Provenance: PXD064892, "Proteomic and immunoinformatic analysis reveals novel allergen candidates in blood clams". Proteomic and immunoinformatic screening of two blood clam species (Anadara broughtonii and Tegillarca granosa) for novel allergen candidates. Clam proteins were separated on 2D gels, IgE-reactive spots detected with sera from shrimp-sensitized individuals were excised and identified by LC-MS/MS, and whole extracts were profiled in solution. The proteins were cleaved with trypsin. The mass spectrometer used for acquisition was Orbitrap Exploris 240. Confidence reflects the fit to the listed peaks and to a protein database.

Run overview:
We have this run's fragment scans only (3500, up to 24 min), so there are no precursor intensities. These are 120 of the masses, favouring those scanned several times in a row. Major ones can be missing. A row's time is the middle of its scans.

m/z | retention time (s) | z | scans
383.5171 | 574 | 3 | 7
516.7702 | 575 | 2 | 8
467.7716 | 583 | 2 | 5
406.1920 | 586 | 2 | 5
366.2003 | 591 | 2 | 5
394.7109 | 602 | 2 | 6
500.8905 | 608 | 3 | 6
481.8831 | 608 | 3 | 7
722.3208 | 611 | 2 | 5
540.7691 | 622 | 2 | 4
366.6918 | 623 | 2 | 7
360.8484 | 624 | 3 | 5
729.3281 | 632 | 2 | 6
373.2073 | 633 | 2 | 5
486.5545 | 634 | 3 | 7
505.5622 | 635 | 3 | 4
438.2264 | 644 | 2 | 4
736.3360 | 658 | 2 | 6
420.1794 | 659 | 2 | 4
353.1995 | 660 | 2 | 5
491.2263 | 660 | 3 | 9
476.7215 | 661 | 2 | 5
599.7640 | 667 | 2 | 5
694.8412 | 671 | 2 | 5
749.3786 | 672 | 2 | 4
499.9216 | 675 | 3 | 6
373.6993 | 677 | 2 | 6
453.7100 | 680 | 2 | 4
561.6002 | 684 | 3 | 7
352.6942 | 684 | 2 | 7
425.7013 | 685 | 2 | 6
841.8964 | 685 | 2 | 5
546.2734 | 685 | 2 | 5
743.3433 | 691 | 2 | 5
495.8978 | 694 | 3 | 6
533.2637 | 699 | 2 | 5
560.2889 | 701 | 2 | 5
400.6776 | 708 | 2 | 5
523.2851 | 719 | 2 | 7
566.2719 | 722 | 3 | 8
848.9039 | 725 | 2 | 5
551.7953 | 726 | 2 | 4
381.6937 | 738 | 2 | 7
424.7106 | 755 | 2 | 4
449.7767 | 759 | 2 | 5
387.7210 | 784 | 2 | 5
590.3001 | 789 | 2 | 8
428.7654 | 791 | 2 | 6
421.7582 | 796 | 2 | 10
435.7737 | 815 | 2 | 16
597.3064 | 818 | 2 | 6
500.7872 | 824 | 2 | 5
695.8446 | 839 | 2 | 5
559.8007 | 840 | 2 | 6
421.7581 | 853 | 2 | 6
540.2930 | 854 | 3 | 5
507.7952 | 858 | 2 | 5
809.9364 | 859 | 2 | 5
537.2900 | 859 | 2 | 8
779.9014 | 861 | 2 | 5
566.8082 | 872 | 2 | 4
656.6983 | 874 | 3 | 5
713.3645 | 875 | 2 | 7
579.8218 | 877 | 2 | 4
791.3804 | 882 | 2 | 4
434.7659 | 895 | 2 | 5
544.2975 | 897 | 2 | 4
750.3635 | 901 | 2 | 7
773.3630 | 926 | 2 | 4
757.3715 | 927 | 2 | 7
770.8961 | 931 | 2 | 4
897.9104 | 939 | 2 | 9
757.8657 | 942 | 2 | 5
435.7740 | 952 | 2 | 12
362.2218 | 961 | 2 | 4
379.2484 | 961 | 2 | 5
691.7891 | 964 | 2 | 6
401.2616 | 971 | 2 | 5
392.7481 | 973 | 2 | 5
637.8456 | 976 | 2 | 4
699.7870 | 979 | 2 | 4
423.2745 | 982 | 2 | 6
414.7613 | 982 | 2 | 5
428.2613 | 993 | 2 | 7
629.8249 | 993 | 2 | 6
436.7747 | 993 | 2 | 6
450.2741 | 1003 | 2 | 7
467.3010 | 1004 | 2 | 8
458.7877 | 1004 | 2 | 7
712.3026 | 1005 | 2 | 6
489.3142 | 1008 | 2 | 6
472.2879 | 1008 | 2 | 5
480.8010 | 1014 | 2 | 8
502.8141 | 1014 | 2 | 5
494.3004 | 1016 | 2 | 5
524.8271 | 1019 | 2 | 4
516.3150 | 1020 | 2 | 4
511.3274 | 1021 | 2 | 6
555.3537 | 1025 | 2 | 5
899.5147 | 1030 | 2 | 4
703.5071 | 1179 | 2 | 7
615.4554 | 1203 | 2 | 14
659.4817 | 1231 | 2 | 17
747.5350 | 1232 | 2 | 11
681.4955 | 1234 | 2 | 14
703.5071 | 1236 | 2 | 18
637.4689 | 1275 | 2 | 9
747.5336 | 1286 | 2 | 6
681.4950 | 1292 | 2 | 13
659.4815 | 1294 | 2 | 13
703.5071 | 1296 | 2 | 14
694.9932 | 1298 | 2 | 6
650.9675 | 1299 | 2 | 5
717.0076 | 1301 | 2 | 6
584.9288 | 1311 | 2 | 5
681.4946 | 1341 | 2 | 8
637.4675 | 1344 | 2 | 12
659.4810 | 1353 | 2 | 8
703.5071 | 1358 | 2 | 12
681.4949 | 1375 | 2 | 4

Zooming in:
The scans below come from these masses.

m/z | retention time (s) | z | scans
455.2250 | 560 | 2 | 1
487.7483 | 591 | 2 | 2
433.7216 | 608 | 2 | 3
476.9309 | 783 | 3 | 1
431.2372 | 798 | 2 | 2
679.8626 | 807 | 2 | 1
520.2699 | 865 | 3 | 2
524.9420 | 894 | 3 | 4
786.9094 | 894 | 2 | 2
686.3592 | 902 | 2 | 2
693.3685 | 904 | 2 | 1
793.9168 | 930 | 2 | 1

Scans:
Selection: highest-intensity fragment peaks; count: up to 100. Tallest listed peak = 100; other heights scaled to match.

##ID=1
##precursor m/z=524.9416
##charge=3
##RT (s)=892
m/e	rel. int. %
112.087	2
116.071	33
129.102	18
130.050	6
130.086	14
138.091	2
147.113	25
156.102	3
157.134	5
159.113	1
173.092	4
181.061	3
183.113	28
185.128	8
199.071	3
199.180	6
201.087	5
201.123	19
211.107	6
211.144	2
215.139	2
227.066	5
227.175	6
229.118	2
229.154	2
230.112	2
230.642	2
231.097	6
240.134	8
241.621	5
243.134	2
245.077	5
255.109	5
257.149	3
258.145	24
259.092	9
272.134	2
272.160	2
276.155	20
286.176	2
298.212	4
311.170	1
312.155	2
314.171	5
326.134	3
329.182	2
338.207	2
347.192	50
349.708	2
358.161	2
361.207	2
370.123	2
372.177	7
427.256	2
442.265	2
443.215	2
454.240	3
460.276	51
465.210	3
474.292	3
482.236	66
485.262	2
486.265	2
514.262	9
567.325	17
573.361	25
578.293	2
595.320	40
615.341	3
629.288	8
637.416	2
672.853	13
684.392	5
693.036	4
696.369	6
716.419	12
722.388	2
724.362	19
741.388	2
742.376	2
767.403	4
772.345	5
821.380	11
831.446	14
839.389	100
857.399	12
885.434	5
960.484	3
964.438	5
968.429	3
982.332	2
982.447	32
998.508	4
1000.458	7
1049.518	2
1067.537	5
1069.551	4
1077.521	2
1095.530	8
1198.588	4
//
Proposed peptide: EVDRLEDE(me)LLAEK
Confidence in the match: fairly high
Peak assignments:
immonium R-NH3 112.087
y1-H2O 129.102
y1-NH3 130.086
y1 147.113
internal LA-CO 157.134
internal AE-CO 173.092
internal LA 185.128
internal LL-CO 199.180
internal AE 201.087
a2 201.123
b2-H2O 211.107
internal LE-CO 215.139
internal ED-H2O 227.066
internal LL 227.175
b2 229.118
internal E(me)L-CO 229.154
y4²⁺ 230.642
internal DE(me)-CO 231.097
b4-H2O²⁺ 241.621
internal LE 243.134
internal ED 245.077
internal E(me)L 257.149
y2-H2O 258.145
internal DE(me) 259.092
internal DR 272.134
y2 276.155
internal LLA 298.212
internal LAE 314.171
b3-H2O 326.134
y3-H2O 329.182
y3 347.192
y6-H2O²⁺ 349.708
internal LED 358.161
internal DE(me)L 372.177
internal LLAE 427.256
y4-H2O 442.265
y4 460.276
b4-H2O 482.236
internal DE(me)LL 485.262
internal DRLE 514.262
y5 573.361
b5-H2O 595.320
y10²⁺ 615.341
y11²⁺ 672.853
y6 716.419
y12²⁺ 722.388
b6-H2O 724.362
b6 742.376
y7 831.446
b7-H2O 839.389
b7 857.399
y8 960.484
b8-H2O 982.447
b8 1000.458
b9-H2O 1095.530

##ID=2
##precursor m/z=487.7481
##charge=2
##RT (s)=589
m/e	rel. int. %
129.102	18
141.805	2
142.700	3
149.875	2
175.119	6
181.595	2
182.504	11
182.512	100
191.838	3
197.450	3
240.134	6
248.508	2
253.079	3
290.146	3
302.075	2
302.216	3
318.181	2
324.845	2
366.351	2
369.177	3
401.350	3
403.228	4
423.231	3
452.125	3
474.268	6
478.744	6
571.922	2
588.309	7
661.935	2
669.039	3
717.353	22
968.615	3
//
Proposed peptide: EKENALDR
Confidence in the match: high
Peak assignments:
y1 175.119
b2-H2O 240.134
y2 290.146
b3-H2O 369.177
y3 403.228
y7²⁺ 423.231
y4 474.268
precursor-H2O²⁺ 478.744
y5 588.309
y6 717.353

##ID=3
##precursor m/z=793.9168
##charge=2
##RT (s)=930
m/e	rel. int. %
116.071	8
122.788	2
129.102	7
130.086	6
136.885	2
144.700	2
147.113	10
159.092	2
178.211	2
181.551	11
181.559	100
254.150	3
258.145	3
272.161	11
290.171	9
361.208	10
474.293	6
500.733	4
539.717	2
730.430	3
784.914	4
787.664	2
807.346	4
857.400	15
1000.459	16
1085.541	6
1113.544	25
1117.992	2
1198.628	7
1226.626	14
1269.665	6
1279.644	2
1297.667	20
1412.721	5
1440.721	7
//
Compared with scan 1, this peptide measures about 14.02 Da heavier. The peaks in common include scan 1's b7, b8 and y1. Shifted by that mass: that scan's y2 to 290.171, y3 to 361.208, y4 to 474.293, y6 to 730.430.
Proposed peptide: EVDRLEDE(me)LLAE(me)K
Confidence in the match: fairly high
Peak assignments:
y1-H2O 129.102
y1-NH3 130.086
y1 147.113
y2-H2O 272.161
y2 290.171
y3 361.208
y4 474.293
b8²⁺ 500.733
y6 730.430
precursor-H2O²⁺ 784.914
b7 857.400
b8 1000.459
a9 1085.541
b9 1113.544
a10 1198.628
b10 1226.626
a11 1269.665
b11-H2O 1279.644
b11 1297.667
a12 1412.721
b12 1440.721

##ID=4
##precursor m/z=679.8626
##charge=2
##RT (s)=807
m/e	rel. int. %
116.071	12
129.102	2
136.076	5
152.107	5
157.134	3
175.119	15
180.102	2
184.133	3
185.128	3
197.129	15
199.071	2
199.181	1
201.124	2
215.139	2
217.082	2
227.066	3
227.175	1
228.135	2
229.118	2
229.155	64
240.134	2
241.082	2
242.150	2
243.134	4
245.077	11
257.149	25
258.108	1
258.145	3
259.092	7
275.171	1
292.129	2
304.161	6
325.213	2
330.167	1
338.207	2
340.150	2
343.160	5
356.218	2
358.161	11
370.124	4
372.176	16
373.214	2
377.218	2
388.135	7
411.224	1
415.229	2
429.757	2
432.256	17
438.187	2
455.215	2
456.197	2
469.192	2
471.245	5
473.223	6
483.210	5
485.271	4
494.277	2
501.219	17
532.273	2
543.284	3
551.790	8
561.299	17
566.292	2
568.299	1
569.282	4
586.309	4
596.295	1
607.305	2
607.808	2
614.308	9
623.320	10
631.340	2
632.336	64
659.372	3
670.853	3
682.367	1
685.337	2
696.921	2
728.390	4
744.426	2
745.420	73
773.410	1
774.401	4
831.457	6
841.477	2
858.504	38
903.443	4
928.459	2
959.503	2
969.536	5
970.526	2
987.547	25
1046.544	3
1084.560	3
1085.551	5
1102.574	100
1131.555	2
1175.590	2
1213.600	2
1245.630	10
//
Proposed peptide: LE(me)DELLAEKER
Confidence in the match: fairly high
Peak assignments:
internal LA-CO 157.134
y1 175.119
internal LA 185.128
internal LL-CO 199.181
internal EL-CO 215.139
internal DE-CO 217.082
internal DE-H2O 227.066
internal LL 227.175
a2 229.155
internal EK-H2O 240.134
internal E(me)D-H2O 241.082
internal EL 243.134
internal DE 245.077
b2 257.149
internal EK 258.145
internal E(me)D 259.092
y2 304.161
internal ELL-H2O 338.207
internal DEL-H2O 340.150
internal ELL 356.218
internal DEL 358.161
internal E(me)DE-H2O 370.124
b3 372.176
y6²⁺ 373.214
internal E(me)DE 388.135
y3-NH3 415.229
y7²⁺ 429.757
y3 432.256
internal DELL 471.245
a4 473.223
b4-H2O 483.210
y8-H2O²⁺ 485.271
y8²⁺ 494.277
b4 501.219
y4-H2O 543.284
y9²⁺ 551.790
y4 561.299
a5 586.309
b5-H2O 596.295
b5 614.308
y10²⁺ 623.320
y5 632.336
precursor-H2O²⁺ 670.853
y6-NH3 728.390
y6 745.420
y7-NH3 841.477
y7 858.504
y8-H2O 969.536
y8-NH3 970.526
y8 987.547
y9-H2O 1084.560
y9-NH3 1085.551
y9 1102.574
y10 1245.630

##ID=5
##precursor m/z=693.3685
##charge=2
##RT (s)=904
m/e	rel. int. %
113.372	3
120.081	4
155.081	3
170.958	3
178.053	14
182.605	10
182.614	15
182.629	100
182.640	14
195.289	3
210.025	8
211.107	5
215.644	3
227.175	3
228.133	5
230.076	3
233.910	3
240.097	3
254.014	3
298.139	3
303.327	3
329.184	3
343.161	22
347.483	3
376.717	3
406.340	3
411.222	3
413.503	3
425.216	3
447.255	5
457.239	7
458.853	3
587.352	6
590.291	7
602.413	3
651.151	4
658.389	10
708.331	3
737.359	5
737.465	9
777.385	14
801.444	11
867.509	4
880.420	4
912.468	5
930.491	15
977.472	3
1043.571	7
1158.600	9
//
Proposed peptide: LNDLEE(me)ALQQAK
Confidence in the match: fairly high
Peak assignments:
b2-NH3 211.107
b2 228.133
y3-NH3 329.184
b3 343.161
y4-NH3 457.239
y5 587.352
y6 658.389
y7 801.444
b8 912.468
y8 930.491
y9 1043.571
y10 1158.600

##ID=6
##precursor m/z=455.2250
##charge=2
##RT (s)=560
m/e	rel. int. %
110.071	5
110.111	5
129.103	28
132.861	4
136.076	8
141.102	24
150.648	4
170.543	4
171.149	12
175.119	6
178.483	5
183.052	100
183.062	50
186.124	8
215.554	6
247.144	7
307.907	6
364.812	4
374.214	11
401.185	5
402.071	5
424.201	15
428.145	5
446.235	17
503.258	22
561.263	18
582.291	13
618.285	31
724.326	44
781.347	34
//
Proposed peptide: (cam)-KYDEAAR
Confidence in the match: very low
Competing matches: K(cam)YDEAAR (very low); KYDE(cam)AAR (very low); KYD(cam)EAAR (very low)
The fragments leave the site open.
Peak assignments (top candidate):
immonium Y 136.076
y1 175.119
b1 186.124
y4 446.235
y5 561.263
y6 724.326

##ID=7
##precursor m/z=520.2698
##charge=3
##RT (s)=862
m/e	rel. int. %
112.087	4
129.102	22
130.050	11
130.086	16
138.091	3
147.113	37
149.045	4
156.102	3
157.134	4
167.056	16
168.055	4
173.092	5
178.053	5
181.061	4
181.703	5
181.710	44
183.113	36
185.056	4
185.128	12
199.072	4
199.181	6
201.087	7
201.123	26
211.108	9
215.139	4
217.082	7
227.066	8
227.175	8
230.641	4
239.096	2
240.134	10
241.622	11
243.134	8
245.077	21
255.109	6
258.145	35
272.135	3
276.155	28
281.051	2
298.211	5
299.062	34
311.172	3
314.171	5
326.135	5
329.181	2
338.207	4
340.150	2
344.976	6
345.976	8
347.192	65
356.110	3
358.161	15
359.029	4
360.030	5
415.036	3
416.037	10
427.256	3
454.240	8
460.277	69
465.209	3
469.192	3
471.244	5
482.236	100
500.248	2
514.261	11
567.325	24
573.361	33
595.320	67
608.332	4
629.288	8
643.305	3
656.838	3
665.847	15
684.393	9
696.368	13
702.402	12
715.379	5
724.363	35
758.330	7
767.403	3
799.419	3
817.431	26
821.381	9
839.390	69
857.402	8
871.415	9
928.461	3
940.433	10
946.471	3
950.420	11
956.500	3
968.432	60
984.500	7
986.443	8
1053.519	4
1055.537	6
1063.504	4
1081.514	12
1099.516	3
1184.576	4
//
Against scan 1, the neutral mass is about 14.02 Da lighter. Shared peaks include scan 1's b7, y1, y2, y3, y4, y4²⁺ and y5. Shifted by that mass, divided by the ion's charge: that scan's b8 to 986.443, y6 to 702.402, y7 to 817.431, y8 to 946.471, y10²⁺ to 608.332.
Proposed peptide: EVDRLEDELLAEK
Confidence in the match: high
Peak assignments:
immonium R-NH3 112.087
y1-H2O 129.102
y1-NH3 130.086
y1 147.113
internal LA-CO 157.134
internal AE-CO 173.092
internal LA 185.128
internal LL-CO 199.181
internal AE 201.087
a2 201.123
b2-H2O 211.108
internal LE-CO 215.139
internal ED-CO 217.082
internal ED-H2O 227.066
internal LL 227.175
y4²⁺ 230.641
b4-H2O²⁺ 241.622
internal LE 243.134
internal ED 245.077
y2-H2O 258.145
internal DR 272.135
y2 276.155
internal LLA 298.211
internal LAE 314.171
b3-H2O 326.135
y3-H2O 329.181
internal LED-H2O 340.150
y3 347.192
internal LED 358.161
internal ELLA 427.256
y4 460.277
internal DELL 471.244
b4-H2O 482.236
b4 500.248
precursor-H2O³⁺ 514.261
y5 573.361
b5-H2O 595.320
y10²⁺ 608.332
y11-H2O²⁺ 656.838
y11²⁺ 665.847
y6-H2O 684.393
y6 702.402
y12²⁺ 715.379
b6-H2O 724.363
y7-H2O 799.419
y7 817.431
b7-H2O 839.390
b7 857.402
y8-H2O 928.461
y8 946.471
b8-H2O 968.432
b8 986.443
b9-H2O 1081.514

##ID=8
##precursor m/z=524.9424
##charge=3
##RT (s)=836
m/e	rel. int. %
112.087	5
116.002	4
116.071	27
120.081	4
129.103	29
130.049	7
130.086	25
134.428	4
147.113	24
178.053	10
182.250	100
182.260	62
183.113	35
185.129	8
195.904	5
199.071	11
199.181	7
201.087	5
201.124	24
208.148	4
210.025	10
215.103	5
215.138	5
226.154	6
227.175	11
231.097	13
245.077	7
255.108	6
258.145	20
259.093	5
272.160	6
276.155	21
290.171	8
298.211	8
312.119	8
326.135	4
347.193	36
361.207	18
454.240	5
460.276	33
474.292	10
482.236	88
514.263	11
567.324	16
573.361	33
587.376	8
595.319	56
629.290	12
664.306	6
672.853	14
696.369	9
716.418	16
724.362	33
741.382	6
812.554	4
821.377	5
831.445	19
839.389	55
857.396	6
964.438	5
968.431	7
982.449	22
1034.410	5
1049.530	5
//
The same precursor as scan 1. Recurring here: that scan's y1, y2, y3, y4, y5, y6, y7 and y11²⁺.
Proposed peptide: EVDRLEDE(me)LLAEK
Confidence in the match: fairly high
Peak assignments:
immonium R-NH3 112.087
y1-H2O 129.103
y1-NH3 130.086
y1 147.113
internal LA 185.129
internal LL-CO 199.181
internal AE 201.087
a2 201.124
internal VD 215.103
internal LL 227.175
internal DE(me)-CO 231.097
internal ED 245.077
y2-H2O 258.145
internal DE(me) 259.093
y2 276.155
internal LLA 298.211
b3-H2O 326.135
y3 347.193
y4 460.276
b4-H2O 482.236
internal DRLE 514.263
y5 573.361
b5-H2O 595.319
y11²⁺ 672.853
y6 716.418
b6-H2O 724.362
y7 831.445
b7-H2O 839.389
b7 857.396
b8-H2O 982.449

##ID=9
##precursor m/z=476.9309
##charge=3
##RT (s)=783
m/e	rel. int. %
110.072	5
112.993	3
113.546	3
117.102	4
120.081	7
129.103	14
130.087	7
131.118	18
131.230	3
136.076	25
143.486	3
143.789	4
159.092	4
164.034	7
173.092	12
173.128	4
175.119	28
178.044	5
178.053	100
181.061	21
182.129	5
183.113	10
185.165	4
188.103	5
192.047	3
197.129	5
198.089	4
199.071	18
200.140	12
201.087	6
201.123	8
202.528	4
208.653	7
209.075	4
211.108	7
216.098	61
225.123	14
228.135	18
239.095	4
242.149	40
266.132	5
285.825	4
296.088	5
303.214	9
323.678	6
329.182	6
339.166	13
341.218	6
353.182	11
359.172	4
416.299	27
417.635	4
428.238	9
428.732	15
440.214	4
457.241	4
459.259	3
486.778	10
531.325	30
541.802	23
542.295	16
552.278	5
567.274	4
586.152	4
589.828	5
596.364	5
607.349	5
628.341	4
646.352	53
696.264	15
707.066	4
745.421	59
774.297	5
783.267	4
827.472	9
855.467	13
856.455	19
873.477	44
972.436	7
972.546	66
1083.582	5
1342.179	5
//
Proposed peptide: SQLQVQVDDLKR
Confidence in the match: high
Peak assignments:
y1 175.119
a2 188.103
b2-H2O 198.089
b2-NH3 199.071
y3-NH3²⁺ 200.140
y3²⁺ 208.653
b2 216.098
internal QV 228.135
internal QL 242.149
y2 303.214
y5²⁺ 323.678
b3 329.182
internal LQV 341.218
y3 416.299
y7-H2O²⁺ 428.238
y7-NH3²⁺ 428.732
b4-NH3 440.214
b4 457.241
y8²⁺ 486.778
y4 531.325
y9-H2O²⁺ 541.802
y9-NH3²⁺ 542.295
y10²⁺ 607.349
y5-H2O 628.341
y5 646.352
y6 745.421
y7-H2O 855.467
y7-NH3 856.455
y7 873.477
y8 972.546
y9-NH3 1083.582

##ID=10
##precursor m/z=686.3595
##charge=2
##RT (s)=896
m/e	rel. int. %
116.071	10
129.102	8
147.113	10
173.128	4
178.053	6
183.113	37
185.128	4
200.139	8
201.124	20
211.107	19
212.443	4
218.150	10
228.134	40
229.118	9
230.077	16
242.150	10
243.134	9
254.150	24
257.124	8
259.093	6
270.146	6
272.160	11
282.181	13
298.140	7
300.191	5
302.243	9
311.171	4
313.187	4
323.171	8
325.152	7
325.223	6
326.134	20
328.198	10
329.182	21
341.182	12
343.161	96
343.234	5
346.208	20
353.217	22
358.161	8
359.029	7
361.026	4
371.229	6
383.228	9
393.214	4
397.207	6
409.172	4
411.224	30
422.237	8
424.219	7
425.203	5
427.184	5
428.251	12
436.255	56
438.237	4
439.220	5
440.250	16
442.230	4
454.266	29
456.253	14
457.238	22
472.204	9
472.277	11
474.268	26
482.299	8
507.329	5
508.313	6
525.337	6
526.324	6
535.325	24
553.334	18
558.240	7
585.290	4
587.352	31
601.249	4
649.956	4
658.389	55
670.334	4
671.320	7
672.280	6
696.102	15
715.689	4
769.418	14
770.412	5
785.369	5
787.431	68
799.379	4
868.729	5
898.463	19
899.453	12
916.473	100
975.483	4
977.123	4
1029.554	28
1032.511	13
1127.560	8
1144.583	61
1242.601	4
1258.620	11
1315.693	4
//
Compared with scan 5, the neutral mass is about 14.02 Da lighter. The peaks in common include scan 5's b2, b3, y5 and y6. Moved by the same mass: that scan's y7 to 787.431, y8 to 916.473, y9 to 1029.554, y10 to 1144.583.
Proposed peptide: LNDLEEALQQAK
Confidence in the match: high
Peak assignments:
y1-H2O 129.102
y1 147.113
internal AL 185.128
a2 200.139
y2-NH3 201.124
b2-NH3 211.107
y2 218.150
b2 228.134
internal DL 229.118
internal ND 230.077
internal LQ 242.150
internal LE 243.134
internal QQ 257.124
internal EE 259.093
internal ALQ 313.187
b3-H2O 325.152
b3-NH3 326.134
y3-H2O 328.198
y3-NH3 329.182
b3 343.161
y3 346.208
internal DLE 358.161
b4-H2O 438.237
b4-NH3 439.220
internal EALQ 442.230
y4-H2O 456.253
y4-NH3 457.238
internal NDLE 472.204
y4 474.268
b5 585.290
y5 587.352
y6 658.389
y7-H2O 769.418
y7-NH3 770.412
b7 785.369
y7 787.431
y8-NH3 899.453
y8 916.473
y9 1029.554
y10-NH3 1127.560
y10 1144.583
y11 1258.620

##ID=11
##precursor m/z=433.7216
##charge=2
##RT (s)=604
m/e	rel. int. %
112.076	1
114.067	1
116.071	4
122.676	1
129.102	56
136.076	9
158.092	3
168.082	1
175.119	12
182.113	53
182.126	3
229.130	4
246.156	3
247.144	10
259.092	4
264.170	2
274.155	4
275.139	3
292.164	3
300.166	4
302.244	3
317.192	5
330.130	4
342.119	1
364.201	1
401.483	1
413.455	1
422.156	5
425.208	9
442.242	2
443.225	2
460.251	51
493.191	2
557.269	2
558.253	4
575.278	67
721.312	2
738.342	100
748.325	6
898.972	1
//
Proposed peptide: KYDE(me)AAR
Confidence in the match: fairly high
Peak assignments:
immonium Y 136.076
y1-NH3 158.092
y1 175.119
y2-NH3 229.130
y2 246.156
internal DE(me) 259.092
a2 264.170
b2-H2O 274.155
b2-NH3 275.139
b2 292.164
y3-NH3 300.166
y3 317.192
internal DE(me)A 330.130
internal YDE(me) 422.156
precursor-NH3²⁺ 425.208
y4-H2O 442.242
y4-NH3 443.225
y4 460.251
internal YDE(me)A 493.191
y5-H2O 557.269
y5-NH3 558.253
y5 575.278
y6-NH3 721.312
y6 738.342

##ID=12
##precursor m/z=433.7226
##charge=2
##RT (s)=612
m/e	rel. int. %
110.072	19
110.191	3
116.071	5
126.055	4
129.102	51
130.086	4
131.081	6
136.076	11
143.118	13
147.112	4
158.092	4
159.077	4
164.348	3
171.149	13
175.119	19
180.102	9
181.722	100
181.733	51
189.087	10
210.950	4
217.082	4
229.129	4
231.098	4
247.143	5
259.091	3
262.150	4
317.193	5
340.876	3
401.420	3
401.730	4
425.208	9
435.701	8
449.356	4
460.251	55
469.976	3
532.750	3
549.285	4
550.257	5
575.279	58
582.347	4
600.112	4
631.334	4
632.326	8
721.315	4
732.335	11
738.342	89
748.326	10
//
The same precursor as scan 11 and at about the same time. Shared peaks include scan 11's y1, y3, y4, y5 and y6.
Proposed peptide: KYDE(me)AAR
Confidence in the match: medium
Competing matches: KYEEAAR (very low)
Another sequence also explains some of the peaks.
Peak assignments (top candidate):
immonium Y 136.076
y1-NH3 158.092
y1 175.119
y2-NH3 229.129
y3 317.193
precursor-NH3²⁺ 425.208
y4 460.251
y5 575.279
y6-NH3 721.315
y6 738.342

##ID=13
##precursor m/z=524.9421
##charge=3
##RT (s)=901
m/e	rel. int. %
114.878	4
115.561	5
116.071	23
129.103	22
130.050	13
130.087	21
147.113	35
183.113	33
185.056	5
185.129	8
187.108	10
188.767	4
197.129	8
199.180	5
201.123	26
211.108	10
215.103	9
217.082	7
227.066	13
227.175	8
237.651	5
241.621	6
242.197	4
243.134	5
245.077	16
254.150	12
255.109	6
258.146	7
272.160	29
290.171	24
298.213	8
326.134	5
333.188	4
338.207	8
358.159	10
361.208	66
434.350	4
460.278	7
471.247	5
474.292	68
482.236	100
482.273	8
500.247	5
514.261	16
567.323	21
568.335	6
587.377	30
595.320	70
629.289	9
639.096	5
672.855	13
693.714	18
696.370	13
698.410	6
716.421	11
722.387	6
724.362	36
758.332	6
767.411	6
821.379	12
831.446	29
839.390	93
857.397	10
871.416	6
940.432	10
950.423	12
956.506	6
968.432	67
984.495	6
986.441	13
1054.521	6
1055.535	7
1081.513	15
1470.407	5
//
The same precursor as scan 8. A modification may sit on another residue here, which would move the fragments between the two sites. The peaks in common include scan 8's b7, y1, y6, y7 and y11²⁺.
Proposed peptide: EVDRLEDELLAE(me)K
Confidence in the match: fairly high
Peak assignments:
y1-H2O 129.103
y1-NH3 130.087
y1 147.113
internal LA 185.129
internal VD-CO 187.108
internal LL-CO 199.180
a2 201.123
b2-H2O 211.108
internal VD 215.103
internal ED-CO 217.082
internal ED-H2O 227.066
internal LL 227.175
y4²⁺ 237.651
b4-H2O²⁺ 241.621
internal LE 243.134
internal ED 245.077
y2-H2O 272.160
y2 290.171
internal LLA 298.213
b3-H2O 326.134
internal LED 358.159
y3 361.208
internal DELL 471.247
y4 474.292
b4-H2O 482.236
b4 500.247
internal DRLE 514.261
y5 587.377
b5-H2O 595.320
y11²⁺ 672.855
y6-H2O 698.410
y6 716.421
y12²⁺ 722.387
b6-H2O 724.362
y7 831.446
b7-H2O 839.390
b7 857.397
b8-H2O 968.432
b8 986.441
b9-H2O 1081.513

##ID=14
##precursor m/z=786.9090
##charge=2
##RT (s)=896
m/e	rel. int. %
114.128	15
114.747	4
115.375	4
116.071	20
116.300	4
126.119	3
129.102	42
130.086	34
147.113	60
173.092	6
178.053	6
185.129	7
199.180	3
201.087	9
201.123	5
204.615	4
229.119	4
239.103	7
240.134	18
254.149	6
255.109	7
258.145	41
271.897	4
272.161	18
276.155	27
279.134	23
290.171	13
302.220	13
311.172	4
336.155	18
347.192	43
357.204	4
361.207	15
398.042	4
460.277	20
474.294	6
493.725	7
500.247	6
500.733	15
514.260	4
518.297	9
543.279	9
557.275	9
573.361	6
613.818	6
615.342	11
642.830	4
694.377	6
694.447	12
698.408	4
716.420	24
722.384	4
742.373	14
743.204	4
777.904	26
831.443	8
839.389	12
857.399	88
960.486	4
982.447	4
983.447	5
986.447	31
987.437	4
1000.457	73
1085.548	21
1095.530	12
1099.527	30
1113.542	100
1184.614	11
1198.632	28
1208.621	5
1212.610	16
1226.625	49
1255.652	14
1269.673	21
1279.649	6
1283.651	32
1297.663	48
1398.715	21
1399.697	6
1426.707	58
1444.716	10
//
Same neutral mass as scan 1, at another charge and at about the same time. The peaks in common include that scan's y3, y4, y5, y6, y7, y8, y10²⁺ and y12²⁺.
Proposed peptide: EVDRLEDE(me)LLAEK
Confidence in the match: fairly high
Peak assignments:
y1-H2O 129.102
y1-NH3 130.086
y1 147.113
internal AE-CO 173.092
internal LA 185.129
internal AE 201.087
a2 201.123
b2 229.119
y2-H2O 258.145
y2 276.155
y3 347.192
y4 460.277
b4 500.247
b8²⁺ 500.733
internal DRLE 514.260
b9²⁺ 557.275
y5 573.361
b10²⁺ 613.818
y10²⁺ 615.342
y6-H2O 698.408
y6 716.420
y12²⁺ 722.384
b6 742.373
precursor-H2O²⁺ 777.904
y7 831.443
b7-H2O 839.389
b7 857.399
y8 960.486
b8-H2O 982.447
b8-H2O 13C 983.447
b8 1000.457
a9 1085.548
b9-H2O 1095.530
b9 1113.542
a10 1198.632
b10-H2O 1208.621
b10 1226.625
a11 1269.673
b11-H2O 1279.649
b11 1297.663
a12 1398.715
b12 1426.707

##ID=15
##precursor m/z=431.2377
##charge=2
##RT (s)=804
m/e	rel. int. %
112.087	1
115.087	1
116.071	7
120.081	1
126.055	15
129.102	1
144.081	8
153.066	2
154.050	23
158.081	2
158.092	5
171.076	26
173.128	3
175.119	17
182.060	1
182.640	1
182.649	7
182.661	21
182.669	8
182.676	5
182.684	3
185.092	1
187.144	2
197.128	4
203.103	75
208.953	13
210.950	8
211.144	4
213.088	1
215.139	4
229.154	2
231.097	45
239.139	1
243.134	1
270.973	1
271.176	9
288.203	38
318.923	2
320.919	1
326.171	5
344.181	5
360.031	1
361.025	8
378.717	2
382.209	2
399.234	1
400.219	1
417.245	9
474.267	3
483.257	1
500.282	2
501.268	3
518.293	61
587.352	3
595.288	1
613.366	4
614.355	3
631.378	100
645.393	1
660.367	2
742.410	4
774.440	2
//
Proposed peptide: TEITELR
Confidence in the match: fairly high
Peak assignments:
immonium R-NH3 112.087
y1-NH3 158.092
y1 175.119
internal IT-CO 187.144
internal IT-H2O 197.128
a2 203.103
b2-H2O 213.088
internal IT 215.139
b2 231.097
internal EI 243.134
y2-NH3 271.176
y2 288.203
b3-H2O 326.171
b3 344.181
y3-H2O 399.234
y3-NH3 400.219
y3 417.245
y4-H2O 500.282
y4-NH3 501.268
y4 518.293
y5-H2O 613.366
y5-NH3 614.355
y5 631.378
y6-H2O 742.410

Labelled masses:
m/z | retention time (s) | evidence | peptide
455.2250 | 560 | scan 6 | (cam)-KYDEAAR (only a guess)
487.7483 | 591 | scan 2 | EKENALDR
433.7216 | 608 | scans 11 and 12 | KYDE(me)AAR
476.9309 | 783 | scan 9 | SQLQVQVDDLKR
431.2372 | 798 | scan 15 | TEITELR
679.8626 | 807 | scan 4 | LE(me)DELLAEKER
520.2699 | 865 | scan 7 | EVDRLEDELLAEK
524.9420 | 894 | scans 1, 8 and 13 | EVDRLEDE(me)LLAEK
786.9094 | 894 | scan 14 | EVDRLEDE(me)LLAEK
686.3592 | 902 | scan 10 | LNDLEEALQQAK
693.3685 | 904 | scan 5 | LNDLEE(me)ALQQAK
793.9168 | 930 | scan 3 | EVDRLEDE(me)LLAE(me)K